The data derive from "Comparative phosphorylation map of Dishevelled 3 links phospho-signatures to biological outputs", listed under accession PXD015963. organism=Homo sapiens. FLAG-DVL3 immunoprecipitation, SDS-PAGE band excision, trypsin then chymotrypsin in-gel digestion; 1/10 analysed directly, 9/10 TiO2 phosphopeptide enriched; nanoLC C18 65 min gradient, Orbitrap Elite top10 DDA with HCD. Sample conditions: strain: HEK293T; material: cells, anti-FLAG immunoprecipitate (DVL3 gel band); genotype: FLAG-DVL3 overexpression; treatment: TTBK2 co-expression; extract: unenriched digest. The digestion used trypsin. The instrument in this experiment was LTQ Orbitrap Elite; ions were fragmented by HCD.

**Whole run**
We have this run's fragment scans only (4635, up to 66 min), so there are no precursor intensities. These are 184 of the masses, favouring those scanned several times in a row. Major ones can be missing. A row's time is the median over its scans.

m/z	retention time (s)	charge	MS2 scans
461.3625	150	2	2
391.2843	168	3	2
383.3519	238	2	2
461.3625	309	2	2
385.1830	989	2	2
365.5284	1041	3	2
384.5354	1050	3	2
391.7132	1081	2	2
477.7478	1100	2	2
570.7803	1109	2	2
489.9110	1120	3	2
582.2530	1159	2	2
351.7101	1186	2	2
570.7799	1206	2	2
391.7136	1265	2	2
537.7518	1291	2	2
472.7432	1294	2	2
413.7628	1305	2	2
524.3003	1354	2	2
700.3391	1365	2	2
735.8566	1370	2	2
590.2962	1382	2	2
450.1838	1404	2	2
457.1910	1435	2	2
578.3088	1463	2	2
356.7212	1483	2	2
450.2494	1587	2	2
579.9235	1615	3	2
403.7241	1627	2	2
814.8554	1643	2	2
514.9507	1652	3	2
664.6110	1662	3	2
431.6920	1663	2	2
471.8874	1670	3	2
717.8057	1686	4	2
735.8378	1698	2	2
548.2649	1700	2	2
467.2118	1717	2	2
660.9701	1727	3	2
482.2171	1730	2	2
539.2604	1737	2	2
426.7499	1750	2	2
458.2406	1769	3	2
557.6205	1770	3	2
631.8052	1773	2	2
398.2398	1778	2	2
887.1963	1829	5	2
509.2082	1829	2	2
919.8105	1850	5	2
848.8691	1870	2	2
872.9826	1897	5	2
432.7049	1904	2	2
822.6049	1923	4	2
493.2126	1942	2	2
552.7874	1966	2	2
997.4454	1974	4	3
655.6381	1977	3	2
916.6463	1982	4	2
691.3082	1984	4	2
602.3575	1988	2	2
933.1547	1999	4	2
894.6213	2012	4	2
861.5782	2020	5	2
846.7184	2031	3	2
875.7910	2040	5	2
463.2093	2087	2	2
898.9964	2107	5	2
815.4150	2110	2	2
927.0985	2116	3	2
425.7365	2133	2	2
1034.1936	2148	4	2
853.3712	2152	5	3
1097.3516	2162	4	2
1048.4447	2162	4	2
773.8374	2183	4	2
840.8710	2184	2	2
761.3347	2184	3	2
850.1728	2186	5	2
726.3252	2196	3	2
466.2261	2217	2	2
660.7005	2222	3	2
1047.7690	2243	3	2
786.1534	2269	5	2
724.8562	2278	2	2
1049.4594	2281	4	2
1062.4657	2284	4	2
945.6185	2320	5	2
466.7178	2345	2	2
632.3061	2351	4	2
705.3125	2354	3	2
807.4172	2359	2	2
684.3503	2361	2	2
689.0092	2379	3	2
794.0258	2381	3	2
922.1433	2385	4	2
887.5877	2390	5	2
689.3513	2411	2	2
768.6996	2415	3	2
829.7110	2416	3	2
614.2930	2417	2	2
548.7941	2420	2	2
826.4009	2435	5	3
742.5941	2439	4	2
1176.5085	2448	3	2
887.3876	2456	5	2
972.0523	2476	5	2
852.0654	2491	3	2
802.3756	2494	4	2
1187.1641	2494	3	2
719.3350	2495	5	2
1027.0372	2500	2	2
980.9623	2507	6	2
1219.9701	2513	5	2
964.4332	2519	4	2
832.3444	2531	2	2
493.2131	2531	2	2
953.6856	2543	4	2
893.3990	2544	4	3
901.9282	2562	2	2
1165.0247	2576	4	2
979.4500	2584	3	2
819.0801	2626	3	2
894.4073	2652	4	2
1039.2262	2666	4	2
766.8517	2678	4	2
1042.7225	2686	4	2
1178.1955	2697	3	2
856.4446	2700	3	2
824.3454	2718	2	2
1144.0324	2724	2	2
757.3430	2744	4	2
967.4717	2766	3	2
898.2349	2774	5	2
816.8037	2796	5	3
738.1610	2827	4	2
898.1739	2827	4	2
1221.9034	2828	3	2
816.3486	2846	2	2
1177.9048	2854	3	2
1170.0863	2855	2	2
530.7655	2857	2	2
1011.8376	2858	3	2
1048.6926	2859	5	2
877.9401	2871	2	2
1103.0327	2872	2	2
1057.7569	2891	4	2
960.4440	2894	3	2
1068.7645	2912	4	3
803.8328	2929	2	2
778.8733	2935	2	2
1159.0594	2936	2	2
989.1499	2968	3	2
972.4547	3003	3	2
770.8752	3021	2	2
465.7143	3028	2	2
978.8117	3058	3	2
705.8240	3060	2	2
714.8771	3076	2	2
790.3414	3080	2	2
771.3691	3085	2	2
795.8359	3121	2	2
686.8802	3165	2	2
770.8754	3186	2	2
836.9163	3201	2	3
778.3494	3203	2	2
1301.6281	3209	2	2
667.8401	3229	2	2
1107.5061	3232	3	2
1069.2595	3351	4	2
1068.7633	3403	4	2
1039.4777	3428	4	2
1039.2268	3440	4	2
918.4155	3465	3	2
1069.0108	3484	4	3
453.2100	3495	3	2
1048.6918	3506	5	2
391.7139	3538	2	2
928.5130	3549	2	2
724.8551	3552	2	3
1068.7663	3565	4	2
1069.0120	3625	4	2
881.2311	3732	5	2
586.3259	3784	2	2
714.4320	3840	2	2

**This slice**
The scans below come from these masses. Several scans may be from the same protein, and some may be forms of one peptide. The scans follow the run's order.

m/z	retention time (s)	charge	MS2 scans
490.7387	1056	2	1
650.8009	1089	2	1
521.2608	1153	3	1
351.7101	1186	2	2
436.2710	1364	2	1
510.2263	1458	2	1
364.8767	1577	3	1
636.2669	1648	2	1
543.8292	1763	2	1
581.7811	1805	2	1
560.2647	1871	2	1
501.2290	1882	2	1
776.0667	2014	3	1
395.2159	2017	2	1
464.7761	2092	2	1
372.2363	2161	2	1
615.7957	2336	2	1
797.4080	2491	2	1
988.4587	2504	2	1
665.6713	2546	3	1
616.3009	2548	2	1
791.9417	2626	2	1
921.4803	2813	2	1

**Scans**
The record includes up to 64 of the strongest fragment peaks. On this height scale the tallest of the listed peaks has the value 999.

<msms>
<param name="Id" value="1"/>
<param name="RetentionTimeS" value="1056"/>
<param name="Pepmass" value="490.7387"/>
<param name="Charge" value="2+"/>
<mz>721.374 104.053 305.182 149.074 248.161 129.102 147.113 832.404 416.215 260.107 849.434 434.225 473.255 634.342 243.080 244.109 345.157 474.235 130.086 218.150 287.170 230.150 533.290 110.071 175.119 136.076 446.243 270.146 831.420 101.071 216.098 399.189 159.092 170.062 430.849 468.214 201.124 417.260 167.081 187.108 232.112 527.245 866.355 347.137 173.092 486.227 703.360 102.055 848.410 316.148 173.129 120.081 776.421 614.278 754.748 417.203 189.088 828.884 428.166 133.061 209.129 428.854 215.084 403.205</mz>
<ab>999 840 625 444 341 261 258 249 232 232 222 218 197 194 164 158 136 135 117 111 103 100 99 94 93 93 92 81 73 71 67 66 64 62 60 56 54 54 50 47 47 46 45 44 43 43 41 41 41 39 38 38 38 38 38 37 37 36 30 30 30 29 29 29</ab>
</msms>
Proposed sequence: MQSTVESAK
How sure: confident, 99%
Peaks accounted for: 101.07 [Imm-Q], 102.06 [Imm-E], 104.05 [Imm-M], 129.10 [y1-H2O+], 130.09 [y1-NH3+], 147.11 [y1+], 189.09 [internal ST], 201.12 [y2-NH3+], 216.10 [internal QS], 218.15 [y2+], 232.11 [a2+], 243.08 [b2-NH3+], 260.11 [b2+], 287.17 [y3-H2O+], 305.18 [y3+], 347.14 [b3+], 416.22 [y4-H2O+], 417.20 [y4-NH3+], 434.23 [y4+], 533.29 [y5+], 634.34 [y6+], 703.36 [y7-H2O+], 721.37 [y7+], 831.42 [y8-H2O+], 832.40 [y8-NH3+], 849.43 [y8+]

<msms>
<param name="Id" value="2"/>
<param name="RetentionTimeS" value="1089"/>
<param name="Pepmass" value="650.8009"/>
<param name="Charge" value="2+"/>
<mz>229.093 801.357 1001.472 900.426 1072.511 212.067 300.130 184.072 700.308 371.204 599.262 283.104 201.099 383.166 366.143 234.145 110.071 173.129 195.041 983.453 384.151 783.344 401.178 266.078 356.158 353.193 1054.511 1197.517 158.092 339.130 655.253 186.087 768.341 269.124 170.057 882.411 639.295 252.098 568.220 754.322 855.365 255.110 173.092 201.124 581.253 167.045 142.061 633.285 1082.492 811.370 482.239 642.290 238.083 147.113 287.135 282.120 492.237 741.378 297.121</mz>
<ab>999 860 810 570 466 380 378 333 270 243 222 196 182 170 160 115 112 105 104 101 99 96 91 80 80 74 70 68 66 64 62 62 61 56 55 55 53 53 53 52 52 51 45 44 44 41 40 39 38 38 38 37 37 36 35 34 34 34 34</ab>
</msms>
Proposed sequence: NNATVTTC[+125.0477]HSK
How sure: fairly confident, 90%
Peaks accounted for: 110.07 [Imm-H], 147.11 [y1+], 158.09 [internal NA-CO], 173.09 [internal AT], 173.13 [internal TV-CO], 186.09 [internal NA], 201.10 [a2+], 201.12 [internal TV], 212.07 [b2-NH3+], 229.09 [b2+], 234.15 [y2+], 269.12 [internal NAT-H2O], 282.12 [b3-H2O+], 283.10 [b3-NH3+], 287.14 [internal NAT], 300.13 [b3+], 353.19 [y3-H2O+], 371.20 [y3+], 383.17 [b4-H2O+], 384.15 [b4-NH3+], 401.18 [b4+], 482.24 [b5-H2O+], 492.24 [y8-H2O++], 568.22 [internal TTC[+125.0477]H], 581.25 [y4-H2O+], 599.26 [y4+], 642.29 [parent-NH3++], 700.31 [y5+], 783.34 [y6-H2O+], 801.36 [y6+], 882.41 [y7-H2O+], 900.43 [y7+], 1001.47 [y8+], 1072.51 [y9+]

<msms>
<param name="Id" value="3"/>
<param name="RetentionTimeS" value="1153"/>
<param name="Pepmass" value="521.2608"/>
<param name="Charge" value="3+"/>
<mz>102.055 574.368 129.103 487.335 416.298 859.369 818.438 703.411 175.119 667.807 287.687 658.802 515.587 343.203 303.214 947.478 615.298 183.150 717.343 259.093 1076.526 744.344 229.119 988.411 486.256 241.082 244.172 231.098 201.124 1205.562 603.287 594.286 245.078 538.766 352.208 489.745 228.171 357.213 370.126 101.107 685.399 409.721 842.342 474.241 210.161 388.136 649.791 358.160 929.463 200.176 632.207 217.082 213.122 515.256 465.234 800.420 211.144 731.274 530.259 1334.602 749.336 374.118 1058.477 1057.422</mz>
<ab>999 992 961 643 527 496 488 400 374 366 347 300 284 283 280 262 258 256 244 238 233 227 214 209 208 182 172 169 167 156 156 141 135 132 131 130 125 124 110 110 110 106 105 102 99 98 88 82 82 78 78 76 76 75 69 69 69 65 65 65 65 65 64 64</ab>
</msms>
Proposed sequence: KVEEEEDESALKR
How sure: confident, 99%
Peaks accounted for: 101.11 [a1+], 102.06 [Imm-E], 175.12 [y1+], 200.18 [a2+], 201.12 [internal VE-CO], 210.16 [b2-H2O+], 211.14 [b2-NH3+], 217.08 [internal ES], 228.17 [b2+], 229.12 [internal VE], 231.10 [internal EE-CO], 241.08 [internal EE-H2O], 244.17 [y4++], 245.08 [internal ED], 259.09 [internal EE], 287.69 [y5++], 303.21 [y2+], 343.20 [y6-H2O++], 352.21 [y6++], 357.21 [b3+], 358.16 [internal VEE], 370.13 [internal EEE-H2O], 374.12 [internal EED], 388.14 [internal EEE], 409.72 [y7++], 416.30 [y3+], 465.23 [y8-H2O++], 474.24 [y8++], 486.26 [b4+], 487.34 [y4+], 515.26 [parent-H2O+++], 515.59 [parent-NH3+++], 538.77 [y9++], 574.37 [y5+], 594.29 [y10-H2O++], 603.29 [y10++], 615.30 [b5+], 658.80 [y11-H2O++], 667.81 [y11++], 685.40 [y6-H2O+], 703.41 [y6+], 717.34 [y12++], 744.34 [b6+], 800.42 [y7-H2O+], 818.44 [y7+], 842.34 [b7-NH3+], 859.37 [b7+], 929.46 [y8-H2O+], 947.48 [y8+], 988.41 [b8+], 1076.53 [y9+], 1205.56 [y10+], 1334.60 [y11+]

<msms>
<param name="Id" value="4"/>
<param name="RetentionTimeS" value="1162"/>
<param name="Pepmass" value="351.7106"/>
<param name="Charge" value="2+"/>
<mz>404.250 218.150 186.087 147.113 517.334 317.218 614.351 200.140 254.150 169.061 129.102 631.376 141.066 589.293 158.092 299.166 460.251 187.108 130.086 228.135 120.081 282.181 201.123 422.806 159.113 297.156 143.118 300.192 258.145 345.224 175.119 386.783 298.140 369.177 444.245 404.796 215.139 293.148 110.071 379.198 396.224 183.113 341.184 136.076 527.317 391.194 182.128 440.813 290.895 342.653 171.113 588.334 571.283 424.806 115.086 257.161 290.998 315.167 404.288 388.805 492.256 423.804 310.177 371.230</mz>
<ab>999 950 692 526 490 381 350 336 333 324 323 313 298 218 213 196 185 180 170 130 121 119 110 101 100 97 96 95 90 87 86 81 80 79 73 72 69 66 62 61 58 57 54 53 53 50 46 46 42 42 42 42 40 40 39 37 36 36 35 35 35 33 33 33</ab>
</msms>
Proposed sequence: ANISVAK
How sure: confident, 99%
Peaks accounted for: 129.10 [y1-H2O+], 130.09 [y1-NH3+], 143.12 [internal VA-CO], 147.11 [y1+], 158.09 [a2+], 159.11 [internal SV-CO], 169.06 [b2-NH3+], 171.11 [internal VA], 186.09 [b2+], 187.11 [internal SV], 200.14 [y2-H2O+], 201.12 [y2-NH3+], 218.15 [y2+], 228.14 [internal NI], 258.15 [internal SVA], 297.16 [internal NIS-H2O], 300.19 [y3-NH3+], 315.17 [internal NIS], 317.22 [y3+], 369.18 [b4-NH3+], 371.23 [internal ISVA], 404.25 [y4+], 517.33 [y5+], 614.35 [y6-NH3+], 631.38 [y6+]

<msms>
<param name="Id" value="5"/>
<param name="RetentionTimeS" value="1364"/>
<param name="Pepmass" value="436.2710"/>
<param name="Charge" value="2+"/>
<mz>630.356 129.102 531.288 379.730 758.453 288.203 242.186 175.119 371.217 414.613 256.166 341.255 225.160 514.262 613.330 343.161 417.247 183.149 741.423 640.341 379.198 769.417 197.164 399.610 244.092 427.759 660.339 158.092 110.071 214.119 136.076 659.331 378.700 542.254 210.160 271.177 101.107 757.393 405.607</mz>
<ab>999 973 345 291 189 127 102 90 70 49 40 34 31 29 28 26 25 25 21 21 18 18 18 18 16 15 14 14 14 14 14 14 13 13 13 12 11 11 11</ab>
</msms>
Proposed sequence: LKVNELR
How sure: fairly confident, 90%
Peaks accounted for: 101.11 [Imm-K], 158.09 [y1-NH3+], 175.12 [y1+], 214.12 [internal VN], 225.16 [b2-NH3+], 242.19 [b2+], 244.09 [internal NE], 271.18 [y2-NH3+], 288.20 [y2+], 341.26 [b3+], 343.16 [internal VNE], 371.22 [y6-NH3++], 379.73 [y6++], 417.25 [y3+], 427.76 [parent-NH3++], 514.26 [y4-NH3+], 531.29 [y4+], 613.33 [y5-NH3+], 630.36 [y5+], 741.42 [y6-NH3+], 758.45 [y6+]

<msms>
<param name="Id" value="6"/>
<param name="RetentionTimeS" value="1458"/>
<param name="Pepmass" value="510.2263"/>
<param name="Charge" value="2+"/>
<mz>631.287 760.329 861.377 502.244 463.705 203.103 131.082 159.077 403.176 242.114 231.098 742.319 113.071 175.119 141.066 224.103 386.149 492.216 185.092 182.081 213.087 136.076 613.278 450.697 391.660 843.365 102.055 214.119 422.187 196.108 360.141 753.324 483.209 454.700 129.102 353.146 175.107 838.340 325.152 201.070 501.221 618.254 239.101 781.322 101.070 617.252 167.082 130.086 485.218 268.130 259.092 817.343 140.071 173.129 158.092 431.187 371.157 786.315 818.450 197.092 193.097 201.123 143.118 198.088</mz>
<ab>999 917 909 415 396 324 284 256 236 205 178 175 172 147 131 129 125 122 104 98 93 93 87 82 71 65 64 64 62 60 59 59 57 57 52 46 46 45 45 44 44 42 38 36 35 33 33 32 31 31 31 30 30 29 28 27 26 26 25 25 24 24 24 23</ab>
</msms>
Proposed sequence: GTTEEVC[+125.0477]R
How sure: fairly confident, 90%
Peaks accounted for: 102.06 [Imm-E], 131.08 [a2+], 141.07 [b2-H2O+], 158.09 [y1-NH3+], 159.08 [b2+], 175.11 [internal TT-CO], 175.12 [y1+], 185.09 [internal TT-H2O], 203.10 [internal TT], 213.09 [internal TE-H2O], 231.10 [internal TE], 242.11 [b3-H2O+], 259.09 [internal EE], 360.14 [internal TEE], 371.16 [b4-H2O+], 386.15 [y2-NH3+], 403.18 [y2+], 422.19 [y6-H2O++], 431.19 [y6++], 485.22 [y3-NH3+], 501.22 [parent-H2O++], 502.24 [y3+], 613.28 [y4-H2O+], 631.29 [y4+], 742.32 [y5-H2O+], 760.33 [y5+], 843.37 [y6-H2O+], 861.38 [y6+]

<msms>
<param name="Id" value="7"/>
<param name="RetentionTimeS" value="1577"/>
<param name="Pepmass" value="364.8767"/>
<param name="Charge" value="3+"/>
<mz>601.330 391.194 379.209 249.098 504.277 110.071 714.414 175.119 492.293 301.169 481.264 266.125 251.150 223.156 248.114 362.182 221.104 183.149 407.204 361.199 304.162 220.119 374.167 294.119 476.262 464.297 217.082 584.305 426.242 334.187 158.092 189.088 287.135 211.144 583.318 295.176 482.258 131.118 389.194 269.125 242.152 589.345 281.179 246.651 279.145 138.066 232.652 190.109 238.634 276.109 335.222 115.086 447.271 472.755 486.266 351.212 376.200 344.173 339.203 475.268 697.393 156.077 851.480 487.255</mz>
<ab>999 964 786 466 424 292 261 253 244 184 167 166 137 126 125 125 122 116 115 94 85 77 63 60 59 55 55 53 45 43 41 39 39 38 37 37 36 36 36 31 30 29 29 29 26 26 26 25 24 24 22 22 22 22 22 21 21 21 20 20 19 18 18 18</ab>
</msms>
Proposed sequence: IQHLPLSER
How sure: confident, 99%
Peaks accounted for: 110.07 [Imm-H], 158.09 [y1-NH3+], 175.12 [y1+], 183.15 [internal LP-CO], 189.09 [internal SE-CO], 190.11 [b3++], 211.14 [internal LP], 217.08 [internal SE], 223.16 [internal HL-CO], 242.15 [b2+], 246.65 [b4++], 251.15 [internal HL], 266.13 [internal QH], 287.14 [y2-NH3+], 295.18 [b5++], 301.17 [y5++], 304.16 [y2+], 351.21 [a3+], 361.20 [b3-H2O+], 362.18 [b3-NH3+], 374.17 [y3-NH3+], 379.21 [b3+], 391.19 [y3+], 426.24 [y7++], 464.30 [a4+], 475.27 [b4-NH3+], 476.26 [internal QHLP], 481.26 [y8-H2O++], 486.27 [y4-H2O+], 487.26 [y4-NH3+], 492.29 [b4+], 504.28 [y4+], 583.32 [y5-H2O+], 584.31 [y5-NH3+], 589.35 [b5+], 601.33 [y5+], 697.39 [y6-NH3+], 714.41 [y6+], 851.48 [y7+]

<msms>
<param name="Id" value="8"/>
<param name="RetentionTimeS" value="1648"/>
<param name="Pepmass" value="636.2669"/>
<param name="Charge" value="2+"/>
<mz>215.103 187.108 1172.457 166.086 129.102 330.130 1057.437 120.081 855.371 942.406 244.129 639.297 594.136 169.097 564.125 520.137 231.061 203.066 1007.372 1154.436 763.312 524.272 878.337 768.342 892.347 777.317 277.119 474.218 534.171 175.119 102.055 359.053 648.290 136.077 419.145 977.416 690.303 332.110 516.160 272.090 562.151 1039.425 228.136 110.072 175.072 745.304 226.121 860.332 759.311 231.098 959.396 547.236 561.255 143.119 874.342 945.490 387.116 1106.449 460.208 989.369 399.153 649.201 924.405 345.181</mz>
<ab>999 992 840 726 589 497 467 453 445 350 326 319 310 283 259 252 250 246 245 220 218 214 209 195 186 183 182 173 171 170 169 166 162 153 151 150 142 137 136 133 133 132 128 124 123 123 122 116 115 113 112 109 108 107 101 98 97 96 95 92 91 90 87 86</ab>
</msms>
Proposed sequence: VDDSSEDKTEF
How sure: confident, 99%
Peaks accounted for: 102.06 [Imm-E], 120.08 [Imm-F], 166.09 [y1+], 175.07 [internal SS], 187.11 [a2+], 203.07 [internal DS], 215.10 [b2+], 231.06 [internal DD], 231.10 [internal TE], 244.13 [internal DK], 277.12 [y2-H2O+], 330.13 [b3+], 332.11 [internal SED], 399.15 [b4-H2O+], 474.22 [internal EDKT], 524.27 [y4+], 639.30 [y5+], 768.34 [y6+], 855.37 [y7+], 942.41 [y8+], 959.40 [b9-H2O+], 1039.43 [y9-H2O+], 1057.44 [y9+], 1106.45 [b10+], 1172.46 [y10+]

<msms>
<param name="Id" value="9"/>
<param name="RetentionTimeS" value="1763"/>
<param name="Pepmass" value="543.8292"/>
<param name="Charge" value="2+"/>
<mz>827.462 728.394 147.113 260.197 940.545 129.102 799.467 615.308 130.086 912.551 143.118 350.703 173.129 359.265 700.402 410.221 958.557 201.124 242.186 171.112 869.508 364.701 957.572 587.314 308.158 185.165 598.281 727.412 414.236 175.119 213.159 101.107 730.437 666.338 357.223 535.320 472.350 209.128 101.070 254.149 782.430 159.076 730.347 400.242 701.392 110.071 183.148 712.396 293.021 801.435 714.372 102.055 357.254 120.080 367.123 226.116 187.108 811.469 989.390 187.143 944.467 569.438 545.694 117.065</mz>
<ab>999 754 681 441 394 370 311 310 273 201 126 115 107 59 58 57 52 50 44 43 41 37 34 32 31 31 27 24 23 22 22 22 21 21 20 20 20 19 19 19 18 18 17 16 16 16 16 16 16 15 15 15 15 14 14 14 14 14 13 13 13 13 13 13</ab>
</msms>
Proposed sequence: SIREEIVLK
How sure: confident, 99%
Peaks accounted for: 101.11 [Imm-K], 102.06 [Imm-E], 129.10 [y1-H2O+], 130.09 [y1-NH3+], 147.11 [y1+], 173.13 [a2+], 185.17 [internal IV-CO], 201.12 [b2+], 213.16 [internal IV], 242.19 [y2-H2O+], 260.20 [y2+], 308.16 [b5++], 357.22 [b3+], 359.27 [y3+], 364.70 [b6++], 414.24 [b7++], 472.35 [y4+], 535.32 [parent-NH3++], 587.31 [a5+], 598.28 [b5-NH3+], 615.31 [b5+], 700.40 [a6+], 728.39 [b6+], 730.44 [y6+], 799.47 [a7+], 827.46 [b7+], 869.51 [y7-NH3+], 912.55 [a8+], 940.55 [b8+]

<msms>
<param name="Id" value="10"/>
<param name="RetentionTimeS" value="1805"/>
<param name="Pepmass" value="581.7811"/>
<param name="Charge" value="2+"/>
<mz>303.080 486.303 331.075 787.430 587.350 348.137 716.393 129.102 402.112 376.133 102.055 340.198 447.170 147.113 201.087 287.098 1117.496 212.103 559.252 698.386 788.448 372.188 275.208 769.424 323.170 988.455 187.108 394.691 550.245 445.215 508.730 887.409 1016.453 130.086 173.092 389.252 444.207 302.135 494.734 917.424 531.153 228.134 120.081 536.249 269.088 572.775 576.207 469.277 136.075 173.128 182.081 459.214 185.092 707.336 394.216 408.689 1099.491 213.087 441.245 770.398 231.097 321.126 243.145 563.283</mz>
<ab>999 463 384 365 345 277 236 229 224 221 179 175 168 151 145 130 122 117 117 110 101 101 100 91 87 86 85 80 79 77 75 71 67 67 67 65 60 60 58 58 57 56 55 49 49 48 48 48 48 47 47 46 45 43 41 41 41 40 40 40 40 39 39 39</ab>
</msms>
Proposed sequence: C[+125.0477]FAETPNKK
How sure: fairly confident, 90%
Peaks accounted for: 102.06 [Imm-E], 120.08 [Imm-F], 129.10 [y1-H2O+], 130.09 [y1-NH3+], 147.11 [y1+], 275.21 [y2+], 302.14 [internal AET], 340.20 [internal PNK], 348.14 [a2+], 376.13 [b2+], 389.25 [y3+], 394.22 [y7++], 441.25 [internal TPNK], 447.17 [b3+], 469.28 [y4-NH3+], 486.30 [y4+], 508.73 [b8++], 572.78 [parent-H2O++], 576.21 [b4+], 587.35 [y5+], 698.39 [y6-H2O+], 716.39 [y6+], 769.42 [y7-H2O+], 770.40 [y7-NH3+], 787.43 [y7+], 988.46 [a8+], 1016.45 [b8+]

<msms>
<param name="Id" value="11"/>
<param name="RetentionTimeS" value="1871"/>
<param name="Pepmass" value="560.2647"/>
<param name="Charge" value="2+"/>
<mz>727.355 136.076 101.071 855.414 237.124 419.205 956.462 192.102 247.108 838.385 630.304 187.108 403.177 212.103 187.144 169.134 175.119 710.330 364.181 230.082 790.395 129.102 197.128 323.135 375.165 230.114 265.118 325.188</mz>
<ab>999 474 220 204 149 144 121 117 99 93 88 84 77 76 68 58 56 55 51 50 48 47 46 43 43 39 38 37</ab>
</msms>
Proposed sequence: YTQPNIC[+125.0477]R
How sure: fairly confident, 90%
Peaks accounted for: 101.07 [Imm-Q], 136.08 [Imm-Y], 175.12 [y1+], 212.10 [internal PN], 230.11 [internal TQ], 237.12 [a2+], 247.11 [b2-H2O+], 265.12 [b2+], 325.19 [internal PNI], 364.18 [y5++], 375.17 [b3-H2O+], 403.18 [y2+], 630.30 [y4+], 710.33 [y5-NH3+], 727.36 [y5+], 838.39 [y6-NH3+], 855.41 [y6+], 956.46 [y7+]

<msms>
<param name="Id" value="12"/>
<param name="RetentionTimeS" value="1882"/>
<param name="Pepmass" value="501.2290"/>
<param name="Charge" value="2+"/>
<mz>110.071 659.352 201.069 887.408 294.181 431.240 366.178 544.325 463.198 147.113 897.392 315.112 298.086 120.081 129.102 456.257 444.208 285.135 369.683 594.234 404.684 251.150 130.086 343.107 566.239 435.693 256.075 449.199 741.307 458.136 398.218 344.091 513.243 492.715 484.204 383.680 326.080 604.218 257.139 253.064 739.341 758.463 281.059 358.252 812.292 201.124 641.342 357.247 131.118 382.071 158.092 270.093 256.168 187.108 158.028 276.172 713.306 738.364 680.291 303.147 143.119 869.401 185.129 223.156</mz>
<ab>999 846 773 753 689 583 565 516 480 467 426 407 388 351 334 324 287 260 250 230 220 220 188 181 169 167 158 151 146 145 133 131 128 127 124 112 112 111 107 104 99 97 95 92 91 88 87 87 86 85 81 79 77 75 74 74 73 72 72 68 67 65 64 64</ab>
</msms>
Proposed sequence: NC[+125.0477]DLHFK
How sure: fairly confident, 90%
Peaks accounted for: 110.07 [Imm-H], 120.08 [Imm-F], 129.10 [y1-H2O+], 130.09 [y1-NH3+], 147.11 [y1+], 223.16 [internal LH-CO], 251.15 [internal LH], 257.14 [internal HF-CO], 276.17 [y2-H2O+], 285.14 [internal HF], 294.18 [y2+], 315.11 [a2+], 326.08 [b2-NH3+], 343.11 [b2+], 344.09 [internal C[+125.0477]D], 366.18 [internal DLH], 398.22 [internal LHF], 431.24 [y3+], 435.69 [y6-NH3++], 444.21 [y6++], 458.14 [b3+], 492.72 [parent-NH3++], 513.24 [internal DLHF], 544.33 [y4+], 594.23 [internal C[+125.0477]DLH], 641.34 [y5-H2O+], 659.35 [y5+], 869.40 [y6-H2O+], 887.41 [y6+]

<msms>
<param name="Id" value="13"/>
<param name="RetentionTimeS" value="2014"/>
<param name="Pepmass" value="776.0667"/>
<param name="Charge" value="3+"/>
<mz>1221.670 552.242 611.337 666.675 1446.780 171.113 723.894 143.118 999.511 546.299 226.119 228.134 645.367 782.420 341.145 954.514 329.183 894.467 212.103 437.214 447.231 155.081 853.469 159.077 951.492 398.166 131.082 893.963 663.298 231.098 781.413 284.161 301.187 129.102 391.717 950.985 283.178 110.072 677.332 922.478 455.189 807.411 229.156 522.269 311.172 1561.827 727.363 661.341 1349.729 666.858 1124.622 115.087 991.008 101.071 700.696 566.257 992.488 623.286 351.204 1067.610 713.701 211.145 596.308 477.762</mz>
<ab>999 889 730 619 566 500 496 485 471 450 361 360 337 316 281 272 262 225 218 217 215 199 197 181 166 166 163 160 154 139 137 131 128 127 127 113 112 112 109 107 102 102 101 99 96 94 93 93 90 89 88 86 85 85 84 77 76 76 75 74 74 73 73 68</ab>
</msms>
Proposed sequence: GIGTPGGPQDPQPGLTAHVVSAGGR
How sure: confident, 99%
Peaks accounted for: 101.07 [Imm-Q], 110.07 [Imm-H], 131.08 [internal GT-CO], 143.12 [a2+], 155.08 [internal PG], 159.08 [internal GT], 171.11 [b2+], 212.10 [internal PGG], 226.12 [internal PQ], 228.13 [b3+], 301.19 [a4+], 311.17 [b4-H2O+], 329.18 [b4+], 341.15 [internal PQD], 391.72 [y8++], 398.17 [internal GPQD], 437.21 [internal PGGPQ], 447.23 [y5+], 477.76 [y10++], 522.27 [b7-H2O+], 546.30 [y6+], 552.24 [internal PGGPQD], 566.26 [internal PQDPQ], 611.34 [y13++], 645.37 [y7+], 666.86 [y14-NH3++], 723.89 [y15++], 781.41 [y16++], 782.42 [y8+], 853.47 [y9+], 893.96 [y18++], 894.47 [y18++ isotope], 922.48 [y19++], 950.99 [y20++], 951.49 [y20++ isotope], 954.51 [y10+], 999.51 [y21++], 1124.62 [y12+], 1221.67 [y13+], 1349.73 [y14+], 1446.78 [y15+]

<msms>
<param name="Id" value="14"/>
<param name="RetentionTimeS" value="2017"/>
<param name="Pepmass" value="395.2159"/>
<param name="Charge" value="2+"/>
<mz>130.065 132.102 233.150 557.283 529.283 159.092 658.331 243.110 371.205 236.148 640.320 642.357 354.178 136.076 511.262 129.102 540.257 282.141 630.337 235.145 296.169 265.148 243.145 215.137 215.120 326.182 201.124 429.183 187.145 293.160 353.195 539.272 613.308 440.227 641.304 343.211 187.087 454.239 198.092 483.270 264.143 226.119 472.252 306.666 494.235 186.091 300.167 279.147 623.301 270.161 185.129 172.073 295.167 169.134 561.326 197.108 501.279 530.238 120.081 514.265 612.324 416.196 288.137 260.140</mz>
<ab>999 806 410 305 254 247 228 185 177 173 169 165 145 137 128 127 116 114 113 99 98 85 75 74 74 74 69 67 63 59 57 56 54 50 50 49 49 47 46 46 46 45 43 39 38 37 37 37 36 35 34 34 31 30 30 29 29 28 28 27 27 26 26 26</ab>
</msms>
Proposed sequence: KNGAWTL
How sure: fairly confident, 95%
Peaks accounted for: 132.10 [y1+], 159.09 [Imm-W], 172.07 [internal NG], 215.14 [y2-H2O+], 226.12 [b2-NH3+], 233.15 [y2+], 243.11 [internal NGA], 243.15 [b2+], 260.14 [internal WT-CO], 279.15 [b5++], 288.14 [internal WT], 300.17 [b3+], 343.21 [a4+], 353.20 [b4-H2O+], 354.18 [b4-NH3+], 371.21 [b4+], 416.20 [internal GAWT], 472.25 [y4-H2O+], 529.28 [y5-H2O+], 539.27 [b5-H2O+], 540.26 [b5-NH3+], 557.28 [b5+], 630.34 [a6+], 640.32 [b6-H2O+], 641.30 [b6-NH3+], 658.33 [b6+]

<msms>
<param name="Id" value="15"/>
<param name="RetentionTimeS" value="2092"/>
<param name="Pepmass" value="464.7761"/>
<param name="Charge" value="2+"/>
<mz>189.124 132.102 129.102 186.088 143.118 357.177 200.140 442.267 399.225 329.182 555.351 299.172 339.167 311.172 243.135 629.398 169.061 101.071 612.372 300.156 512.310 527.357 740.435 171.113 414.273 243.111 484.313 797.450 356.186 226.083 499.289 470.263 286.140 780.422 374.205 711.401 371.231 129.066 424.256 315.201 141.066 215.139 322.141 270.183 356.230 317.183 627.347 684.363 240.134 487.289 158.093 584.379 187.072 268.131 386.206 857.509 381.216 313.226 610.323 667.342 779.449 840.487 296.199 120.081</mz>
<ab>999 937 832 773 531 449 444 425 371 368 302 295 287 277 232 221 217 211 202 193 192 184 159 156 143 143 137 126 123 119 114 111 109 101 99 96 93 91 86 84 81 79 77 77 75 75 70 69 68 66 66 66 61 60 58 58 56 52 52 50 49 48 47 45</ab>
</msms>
Proposed sequence: AKELLGQGL
How sure: confident, 99%
Peaks accounted for: 101.07 [Imm-Q], 132.10 [y1+], 158.09 [internal GQ-CO], 171.11 [y2-H2O+], 186.09 [internal GQ], 189.12 [y2+], 200.14 [b2+], 215.14 [internal EL-CO], 243.11 [internal GQG], 243.14 [internal EL], 299.17 [y3-H2O+], 300.16 [y3-NH3+], 311.17 [b3-H2O+], 317.18 [y3+], 329.18 [b3+], 357.18 [y4-NH3+], 371.23 [internal KEL], 374.21 [y4+], 414.27 [a4+], 424.26 [b4-H2O+], 442.27 [b4+], 470.26 [y5-NH3+], 484.31 [internal KELL], 487.29 [y5+], 527.36 [a5+], 555.35 [b5+], 584.38 [a6+], 612.37 [b6+], 711.40 [y7-H2O+], 740.44 [b7+], 779.45 [b8-H2O+], 780.42 [b8-NH3+], 797.45 [b8+], 840.49 [y8-NH3+], 857.51 [y8+]

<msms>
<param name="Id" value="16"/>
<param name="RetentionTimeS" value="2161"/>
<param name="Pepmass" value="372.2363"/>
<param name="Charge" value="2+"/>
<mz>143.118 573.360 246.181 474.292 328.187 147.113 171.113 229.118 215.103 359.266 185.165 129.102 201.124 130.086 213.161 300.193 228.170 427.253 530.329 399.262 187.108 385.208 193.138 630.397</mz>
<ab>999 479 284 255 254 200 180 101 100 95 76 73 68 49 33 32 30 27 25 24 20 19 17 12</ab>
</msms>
Proposed sequence: GLVDIVK
How sure: confident, 99%
Peaks accounted for: 129.10 [y1-H2O+], 130.09 [y1-NH3+], 143.12 [a2+], 147.11 [y1+], 171.11 [b2+], 185.17 [internal LV-CO], 187.11 [internal VD-CO], 201.12 [internal DI-CO], 213.16 [internal LV], 215.10 [internal VD], 228.17 [y2-H2O+], 229.12 [internal DI], 246.18 [y2+], 328.19 [internal LVD], 359.27 [y3+], 385.21 [b4+], 427.25 [internal VDIV], 474.29 [y4+], 573.36 [y5+]

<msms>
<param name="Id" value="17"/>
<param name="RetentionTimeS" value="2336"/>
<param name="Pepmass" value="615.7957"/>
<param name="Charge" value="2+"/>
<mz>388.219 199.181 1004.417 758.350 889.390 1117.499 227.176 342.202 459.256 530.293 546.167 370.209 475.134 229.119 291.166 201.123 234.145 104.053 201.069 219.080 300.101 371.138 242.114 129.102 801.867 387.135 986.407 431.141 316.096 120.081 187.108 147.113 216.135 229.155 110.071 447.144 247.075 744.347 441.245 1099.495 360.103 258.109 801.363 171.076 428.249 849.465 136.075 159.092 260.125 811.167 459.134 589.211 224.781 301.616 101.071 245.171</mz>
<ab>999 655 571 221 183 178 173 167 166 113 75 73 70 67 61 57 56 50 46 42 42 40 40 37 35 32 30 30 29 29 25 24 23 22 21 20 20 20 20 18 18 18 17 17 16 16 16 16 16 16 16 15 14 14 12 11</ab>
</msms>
Proposed sequence: ILDMC[+125.0477]AAPGSK
How sure: fairly confident, 90%
Peaks accounted for: 104.05 [Imm-M], 129.10 [y1-H2O+], 147.11 [y1+], 199.18 [a2+], 201.12 [internal LD-CO], 216.14 [y2-H2O+], 219.08 [internal DM-CO], 227.18 [b2+], 229.12 [internal LD], 234.15 [y2+], 242.11 [internal PGS], 247.08 [internal DM], 291.17 [y3+], 300.10 [internal C[+125.0477]A], 342.20 [b3+], 360.10 [internal MC[+125.0477]], 370.21 [y4-H2O+], 371.14 [internal C[+125.0477]AA], 388.22 [y4+], 431.14 [internal MC[+125.0477]A], 441.25 [y5-H2O+], 459.26 [y5+], 475.13 [internal DMC[+125.0477]], 530.29 [y6+], 546.17 [internal DMC[+125.0477]A], 758.35 [y7+], 889.39 [y8+], 986.41 [y9-H2O+], 1004.42 [y9+], 1099.50 [y10-H2O+], 1117.50 [y10+]

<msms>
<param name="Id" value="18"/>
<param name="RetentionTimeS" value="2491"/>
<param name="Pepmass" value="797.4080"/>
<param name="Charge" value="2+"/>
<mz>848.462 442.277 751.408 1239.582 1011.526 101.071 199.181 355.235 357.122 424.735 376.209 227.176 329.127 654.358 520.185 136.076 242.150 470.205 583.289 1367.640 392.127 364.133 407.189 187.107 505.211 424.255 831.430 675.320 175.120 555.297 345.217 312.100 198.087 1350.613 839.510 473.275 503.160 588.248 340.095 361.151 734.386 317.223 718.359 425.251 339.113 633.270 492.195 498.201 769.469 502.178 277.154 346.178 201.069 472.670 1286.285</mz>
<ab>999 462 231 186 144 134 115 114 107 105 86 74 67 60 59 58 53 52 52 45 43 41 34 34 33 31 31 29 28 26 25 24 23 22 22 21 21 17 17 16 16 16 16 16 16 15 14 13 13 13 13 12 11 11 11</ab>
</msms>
Proposed sequence: LLQC[+125.0477]YPPPDPAVR
How sure: fairly confident, 90%
Peaks accounted for: 101.07 [Imm-Q], 136.08 [Imm-Y], 175.12 [y1+], 199.18 [a2+], 227.18 [b2+], 242.15 [internal LQ], 329.13 [internal QC[+125.0477]-CO], 355.24 [b3+], 357.12 [internal QC[+125.0477]], 364.13 [internal C[+125.0477]Y-CO], 376.21 [y7++], 392.13 [internal C[+125.0477]Y], 424.74 [y8++], 425.25 [y4-NH3+], 442.28 [y4+], 470.21 [internal LQC[+125.0477]], 520.19 [internal QC[+125.0477]Y], 555.30 [a4+], 583.29 [b4+], 633.27 [internal LQC[+125.0477]Y], 654.36 [y6+], 675.32 [y11-H2O++], 734.39 [y7-NH3+], 751.41 [y7+], 831.43 [y8-NH3+], 848.46 [y8+], 1011.53 [y9+], 1239.58 [y10+], 1350.61 [y11-NH3+], 1367.64 [y11+]

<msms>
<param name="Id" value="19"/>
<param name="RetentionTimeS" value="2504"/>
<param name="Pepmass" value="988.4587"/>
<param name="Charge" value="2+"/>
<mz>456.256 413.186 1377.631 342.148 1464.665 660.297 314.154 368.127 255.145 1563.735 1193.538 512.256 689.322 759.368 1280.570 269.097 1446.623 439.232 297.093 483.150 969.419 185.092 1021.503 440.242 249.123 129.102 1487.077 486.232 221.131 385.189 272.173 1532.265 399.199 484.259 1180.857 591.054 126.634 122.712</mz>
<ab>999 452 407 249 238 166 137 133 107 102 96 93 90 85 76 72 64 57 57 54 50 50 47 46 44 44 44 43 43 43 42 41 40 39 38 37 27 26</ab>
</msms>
Proposed sequence: C[+125.0477]LAVSPSGDYVVSSSHDK
How sure: fairly confident, 90%
Peaks accounted for: 129.10 [y1-H2O+], 185.09 [internal SP], 314.15 [a2+], 342.15 [b2+], 385.19 [a3+], 399.20 [y3+], 413.19 [b3+], 484.26 [a4+], 486.23 [y4+], 512.26 [b4+], 660.30 [y6+], 689.32 [y13++], 759.37 [y7+], 1021.50 [y9+], 1193.54 [y11+], 1280.57 [y12+], 1377.63 [y13+], 1464.67 [y14+], 1563.74 [y15+]

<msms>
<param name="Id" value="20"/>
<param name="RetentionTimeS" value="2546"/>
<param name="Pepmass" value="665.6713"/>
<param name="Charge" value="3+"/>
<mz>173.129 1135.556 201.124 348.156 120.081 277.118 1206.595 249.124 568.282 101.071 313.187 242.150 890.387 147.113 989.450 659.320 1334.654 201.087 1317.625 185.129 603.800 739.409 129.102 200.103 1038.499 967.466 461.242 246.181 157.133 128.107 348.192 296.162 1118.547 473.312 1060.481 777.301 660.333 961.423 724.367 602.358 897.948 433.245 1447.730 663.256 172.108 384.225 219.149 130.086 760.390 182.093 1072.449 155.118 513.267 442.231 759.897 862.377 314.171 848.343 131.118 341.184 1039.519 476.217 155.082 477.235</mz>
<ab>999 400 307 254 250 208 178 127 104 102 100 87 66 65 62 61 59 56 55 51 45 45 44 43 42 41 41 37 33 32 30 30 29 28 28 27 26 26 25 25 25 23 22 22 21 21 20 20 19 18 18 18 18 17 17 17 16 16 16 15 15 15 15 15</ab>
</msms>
Proposed sequence: TVFEALQAPAC[+125.0477]HENLVK
How sure: fairly confident, 90%
Peaks accounted for: 101.07 [Imm-Q], 120.08 [Imm-F], 129.10 [y1-H2O+], 130.09 [y1-NH3+], 147.11 [y1+], 157.13 [internal AL-CO], 172.11 [internal QA-CO], 173.13 [a2+], 185.13 [internal AL], 200.10 [internal QA], 201.09 [internal EA], 201.12 [b2+], 242.15 [internal LQ], 246.18 [y2+], 249.12 [internal FE-CO], 277.12 [internal FE], 296.16 [internal EAL-H2O], 313.19 [internal ALQ], 314.17 [internal EAL], 348.16 [internal FEA], 348.19 [b3+], 384.23 [internal ALQA], 442.23 [internal EALQ], 461.24 [internal FEAL], 473.31 [y4+], 477.24 [b4+], 568.28 [y9++], 602.36 [y5+], 603.80 [y10++], 659.32 [y11-NH3++], 663.26 [internal PAC[+125.0477]HE], 724.37 [y12++], 739.41 [y6+], 759.90 [y13++], 777.30 [internal PAC[+125.0477]HEN], 897.95 [y15++], 967.47 [y7+], 1038.50 [y8+], 1135.56 [y9+], 1206.60 [y10+], 1317.63 [y11-NH3+], 1334.65 [y11+], 1447.73 [y12+]

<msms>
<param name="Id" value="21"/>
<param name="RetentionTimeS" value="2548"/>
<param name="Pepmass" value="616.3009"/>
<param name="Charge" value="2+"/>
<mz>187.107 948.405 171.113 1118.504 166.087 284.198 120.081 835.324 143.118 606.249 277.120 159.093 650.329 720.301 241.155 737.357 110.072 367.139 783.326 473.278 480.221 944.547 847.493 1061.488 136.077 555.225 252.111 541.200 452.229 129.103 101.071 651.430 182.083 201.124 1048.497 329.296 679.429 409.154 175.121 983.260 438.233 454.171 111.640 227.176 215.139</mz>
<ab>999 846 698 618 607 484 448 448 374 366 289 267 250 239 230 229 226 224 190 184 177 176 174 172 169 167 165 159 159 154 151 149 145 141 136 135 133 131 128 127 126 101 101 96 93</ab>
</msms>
Proposed sequence: LGLLDNHSSEF
How sure: confident, 99%
Peaks accounted for: 110.07 [Imm-H], 120.08 [Imm-F], 143.12 [a2+], 166.09 [y1+], 171.11 [b2+], 227.18 [internal LL], 252.11 [internal NH], 277.12 [y2-H2O+], 284.20 [b3+], 367.14 [internal DNH], 409.15 [y7-H2O++], 454.17 [internal DNHS], 480.22 [internal LDNH], 606.25 [y5+], 720.30 [y6+], 835.32 [y7+], 948.41 [y8+], 1048.50 [b10-H2O+], 1061.49 [y9+], 1118.50 [y10+]

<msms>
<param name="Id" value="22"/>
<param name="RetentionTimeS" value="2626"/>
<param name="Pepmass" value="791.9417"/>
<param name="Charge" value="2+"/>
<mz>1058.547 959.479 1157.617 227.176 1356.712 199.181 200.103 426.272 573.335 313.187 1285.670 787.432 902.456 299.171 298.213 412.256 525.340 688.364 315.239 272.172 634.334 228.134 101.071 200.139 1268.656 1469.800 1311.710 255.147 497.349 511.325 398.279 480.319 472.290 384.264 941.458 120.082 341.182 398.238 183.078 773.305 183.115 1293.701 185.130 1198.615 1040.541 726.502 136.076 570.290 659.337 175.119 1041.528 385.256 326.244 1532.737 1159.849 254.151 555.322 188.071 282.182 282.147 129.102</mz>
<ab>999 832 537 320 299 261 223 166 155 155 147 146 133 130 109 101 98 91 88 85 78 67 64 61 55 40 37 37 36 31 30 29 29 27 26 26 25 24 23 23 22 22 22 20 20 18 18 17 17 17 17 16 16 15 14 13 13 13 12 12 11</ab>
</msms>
Proposed sequence: ILAQVVGDVDTSLPR
How sure: confident, 99%
Peaks accounted for: 101.07 [Imm-Q], 175.12 [y1+], 185.13 [internal LA], 199.18 [a2+], 200.10 [internal AQ], 200.14 [internal QV-CO], 227.18 [b2+], 228.13 [internal QV], 255.15 [y2-NH3+], 272.17 [y2+], 298.21 [b3+], 299.17 [internal AQV], 313.19 [internal LAQ], 385.26 [y3+], 398.24 [internal AQVV], 398.28 [a4+], 412.26 [internal LAQV], 426.27 [b4+], 472.29 [y4+], 525.34 [b5+], 555.32 [y5-H2O+], 573.34 [y5+], 634.33 [y12-H2O++], 688.36 [y6+], 787.43 [y7+], 902.46 [y8+], 959.48 [y9+], 1040.54 [y10-H2O+], 1041.53 [y10-NH3+], 1058.55 [y10+], 1157.62 [y11+], 1268.66 [y12-NH3+], 1285.67 [y12+], 1293.70 [b13-H2O+], 1311.71 [b13+], 1356.71 [y13+], 1469.80 [y14+]

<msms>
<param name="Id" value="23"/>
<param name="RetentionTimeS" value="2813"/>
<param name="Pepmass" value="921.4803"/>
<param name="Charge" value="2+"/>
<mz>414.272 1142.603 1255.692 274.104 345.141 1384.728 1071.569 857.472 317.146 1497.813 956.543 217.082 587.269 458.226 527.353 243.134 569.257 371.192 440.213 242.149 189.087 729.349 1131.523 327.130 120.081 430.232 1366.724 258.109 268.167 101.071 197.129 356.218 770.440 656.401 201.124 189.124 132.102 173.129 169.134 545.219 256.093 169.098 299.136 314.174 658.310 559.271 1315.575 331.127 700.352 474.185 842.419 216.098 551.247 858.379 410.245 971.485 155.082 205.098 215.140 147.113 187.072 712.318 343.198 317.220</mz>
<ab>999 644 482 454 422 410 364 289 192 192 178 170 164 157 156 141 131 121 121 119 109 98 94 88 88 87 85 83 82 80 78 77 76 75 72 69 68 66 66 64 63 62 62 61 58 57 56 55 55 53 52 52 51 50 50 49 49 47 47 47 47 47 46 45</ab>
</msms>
Proposed sequence: SEGALELADVSNELPGLK
How sure: confident, 99%
Peaks accounted for: 147.11 [y1+], 155.08 [internal PG], 187.07 [internal EG], 189.09 [a2+], 215.14 [internal LE-CO], 217.08 [b2+], 242.15 [internal GAL], 243.13 [internal LE], 256.09 [b3-H2O+], 258.11 [internal EGA], 268.17 [internal LPG], 274.10 [b3+], 314.17 [internal ALE], 317.15 [a4+], 317.22 [y3+], 327.13 [b4-H2O+], 331.13 [internal SNE], 345.14 [b4+], 356.22 [internal LEL], 371.19 [internal EGAL], 414.27 [y4+], 430.23 [a5+], 440.21 [b5-H2O+], 458.23 [b5+], 527.35 [y5+], 559.27 [a6+], 569.26 [b6-H2O+], 587.27 [b6+], 656.40 [y6+], 700.35 [b7+], 770.44 [y7+], 857.47 [y8+], 956.54 [y9+], 1071.57 [y10+], 1142.60 [y11+], 1255.69 [y12+], 1366.72 [y13-H2O+], 1384.73 [y13+], 1497.81 [y14+]

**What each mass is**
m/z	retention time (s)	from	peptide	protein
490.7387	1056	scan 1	MQSTVESAK	MTHFD1
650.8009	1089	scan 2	NNATVTTC[+125.0477]HSK	MTHFD1
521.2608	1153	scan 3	KVEEEEDESALKR	MCM6
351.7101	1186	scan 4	ANISVAK	DIS3
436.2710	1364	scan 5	LKVNELR	-
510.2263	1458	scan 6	GTTEEVC[+125.0477]R	EIF3C (or a close relative)
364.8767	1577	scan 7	IQHLPLSER	HNRNPUL1
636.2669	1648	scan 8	VDDSSEDKTEF	AARS1
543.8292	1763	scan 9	SIREEIVLK	AP2A2
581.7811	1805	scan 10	C[+125.0477]FAETPNKK	EFTUD2
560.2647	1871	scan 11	YTQPNIC[+125.0477]R	MCM6
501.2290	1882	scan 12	NC[+125.0477]DLHFK	HNRNPUL1 (or a close relative)
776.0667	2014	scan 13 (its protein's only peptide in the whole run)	GIGTPGGPQDPQPGLTAHVVSAGGR	WDR6 (rests on one peptide)
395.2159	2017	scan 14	KNGAWTL	Chymotrypsinogen A (P00766) of Bos taurus, a contaminant
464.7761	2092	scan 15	AKELLGQGL	EIF3C (or a close relative)
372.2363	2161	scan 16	GLVDIVK	PARP1
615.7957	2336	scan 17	ILDMC[+125.0477]AAPGSK	NSUN2
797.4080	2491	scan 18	LLQC[+125.0477]YPPPDPAVR	AP2A2
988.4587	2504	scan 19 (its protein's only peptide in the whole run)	C[+125.0477]LAVSPSGDYVVSSSHDK	WDR3 (rests on one peptide)
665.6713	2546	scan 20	TVFEALQAPAC[+125.0477]HENLVK	AP2A2
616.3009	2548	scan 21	LGLLDNHSSEF	LONP1
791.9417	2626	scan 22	ILAQVVGDVDTSLPR	EFTUD2
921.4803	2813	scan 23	SEGALELADVSNELPGLK	NSUN2

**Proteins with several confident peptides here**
- Scans 1 and 2: 2 peptides of C-1-tetrahydrofolate synthase, cytoplasmic (MTHFD1, P11586). These scans cover residues 188-198 and 284-292 of its 935 residues.
- Scans 3 and 11: 2 peptides of DNA replication licensing factor MCM6 (MCM6, Q14566). These scans cover residues 174-181 and 733-745 of its 821 residues.
- Scans 6 and 15: 2 peptides of Eukaryotic translation initiation factor 3 subunit C (EIF3C, Q99613). These scans cover residues 494-501 and 642-650 of its 913 residues. Each could also come from a close relative.
- Scans 7 and 12: 2 peptides of Heterogeneous nuclear ribonucleoprotein U-like protein 1 (HNRNPUL1, Q9BUJ2). These scans cover residues 217-223 and 400-408 of its 856 residues. 1 of the peptides could also come from a close relative.
- Scans 9, 18 and 20: 3 peptides of AP-2 complex subunit alpha-2 (AP2A2, O94973). These scans cover residues 264-276, 418-426 and 481-497 of its 939 residues.
- Scans 10 and 22: 2 peptides of 116 kDa U5 small nuclear ribonucleoprotein component (EFTUD2, Q15029). These scans cover residues 380-394 and 674-682 of its 972 residues.
- Scans 17 and 23: 2 peptides of RNA cytosine C(5)-methyltransferase NSUN2 (NSUN2, Q08J23). These scans cover residues 180-190 and 339-356 of its 767 residues.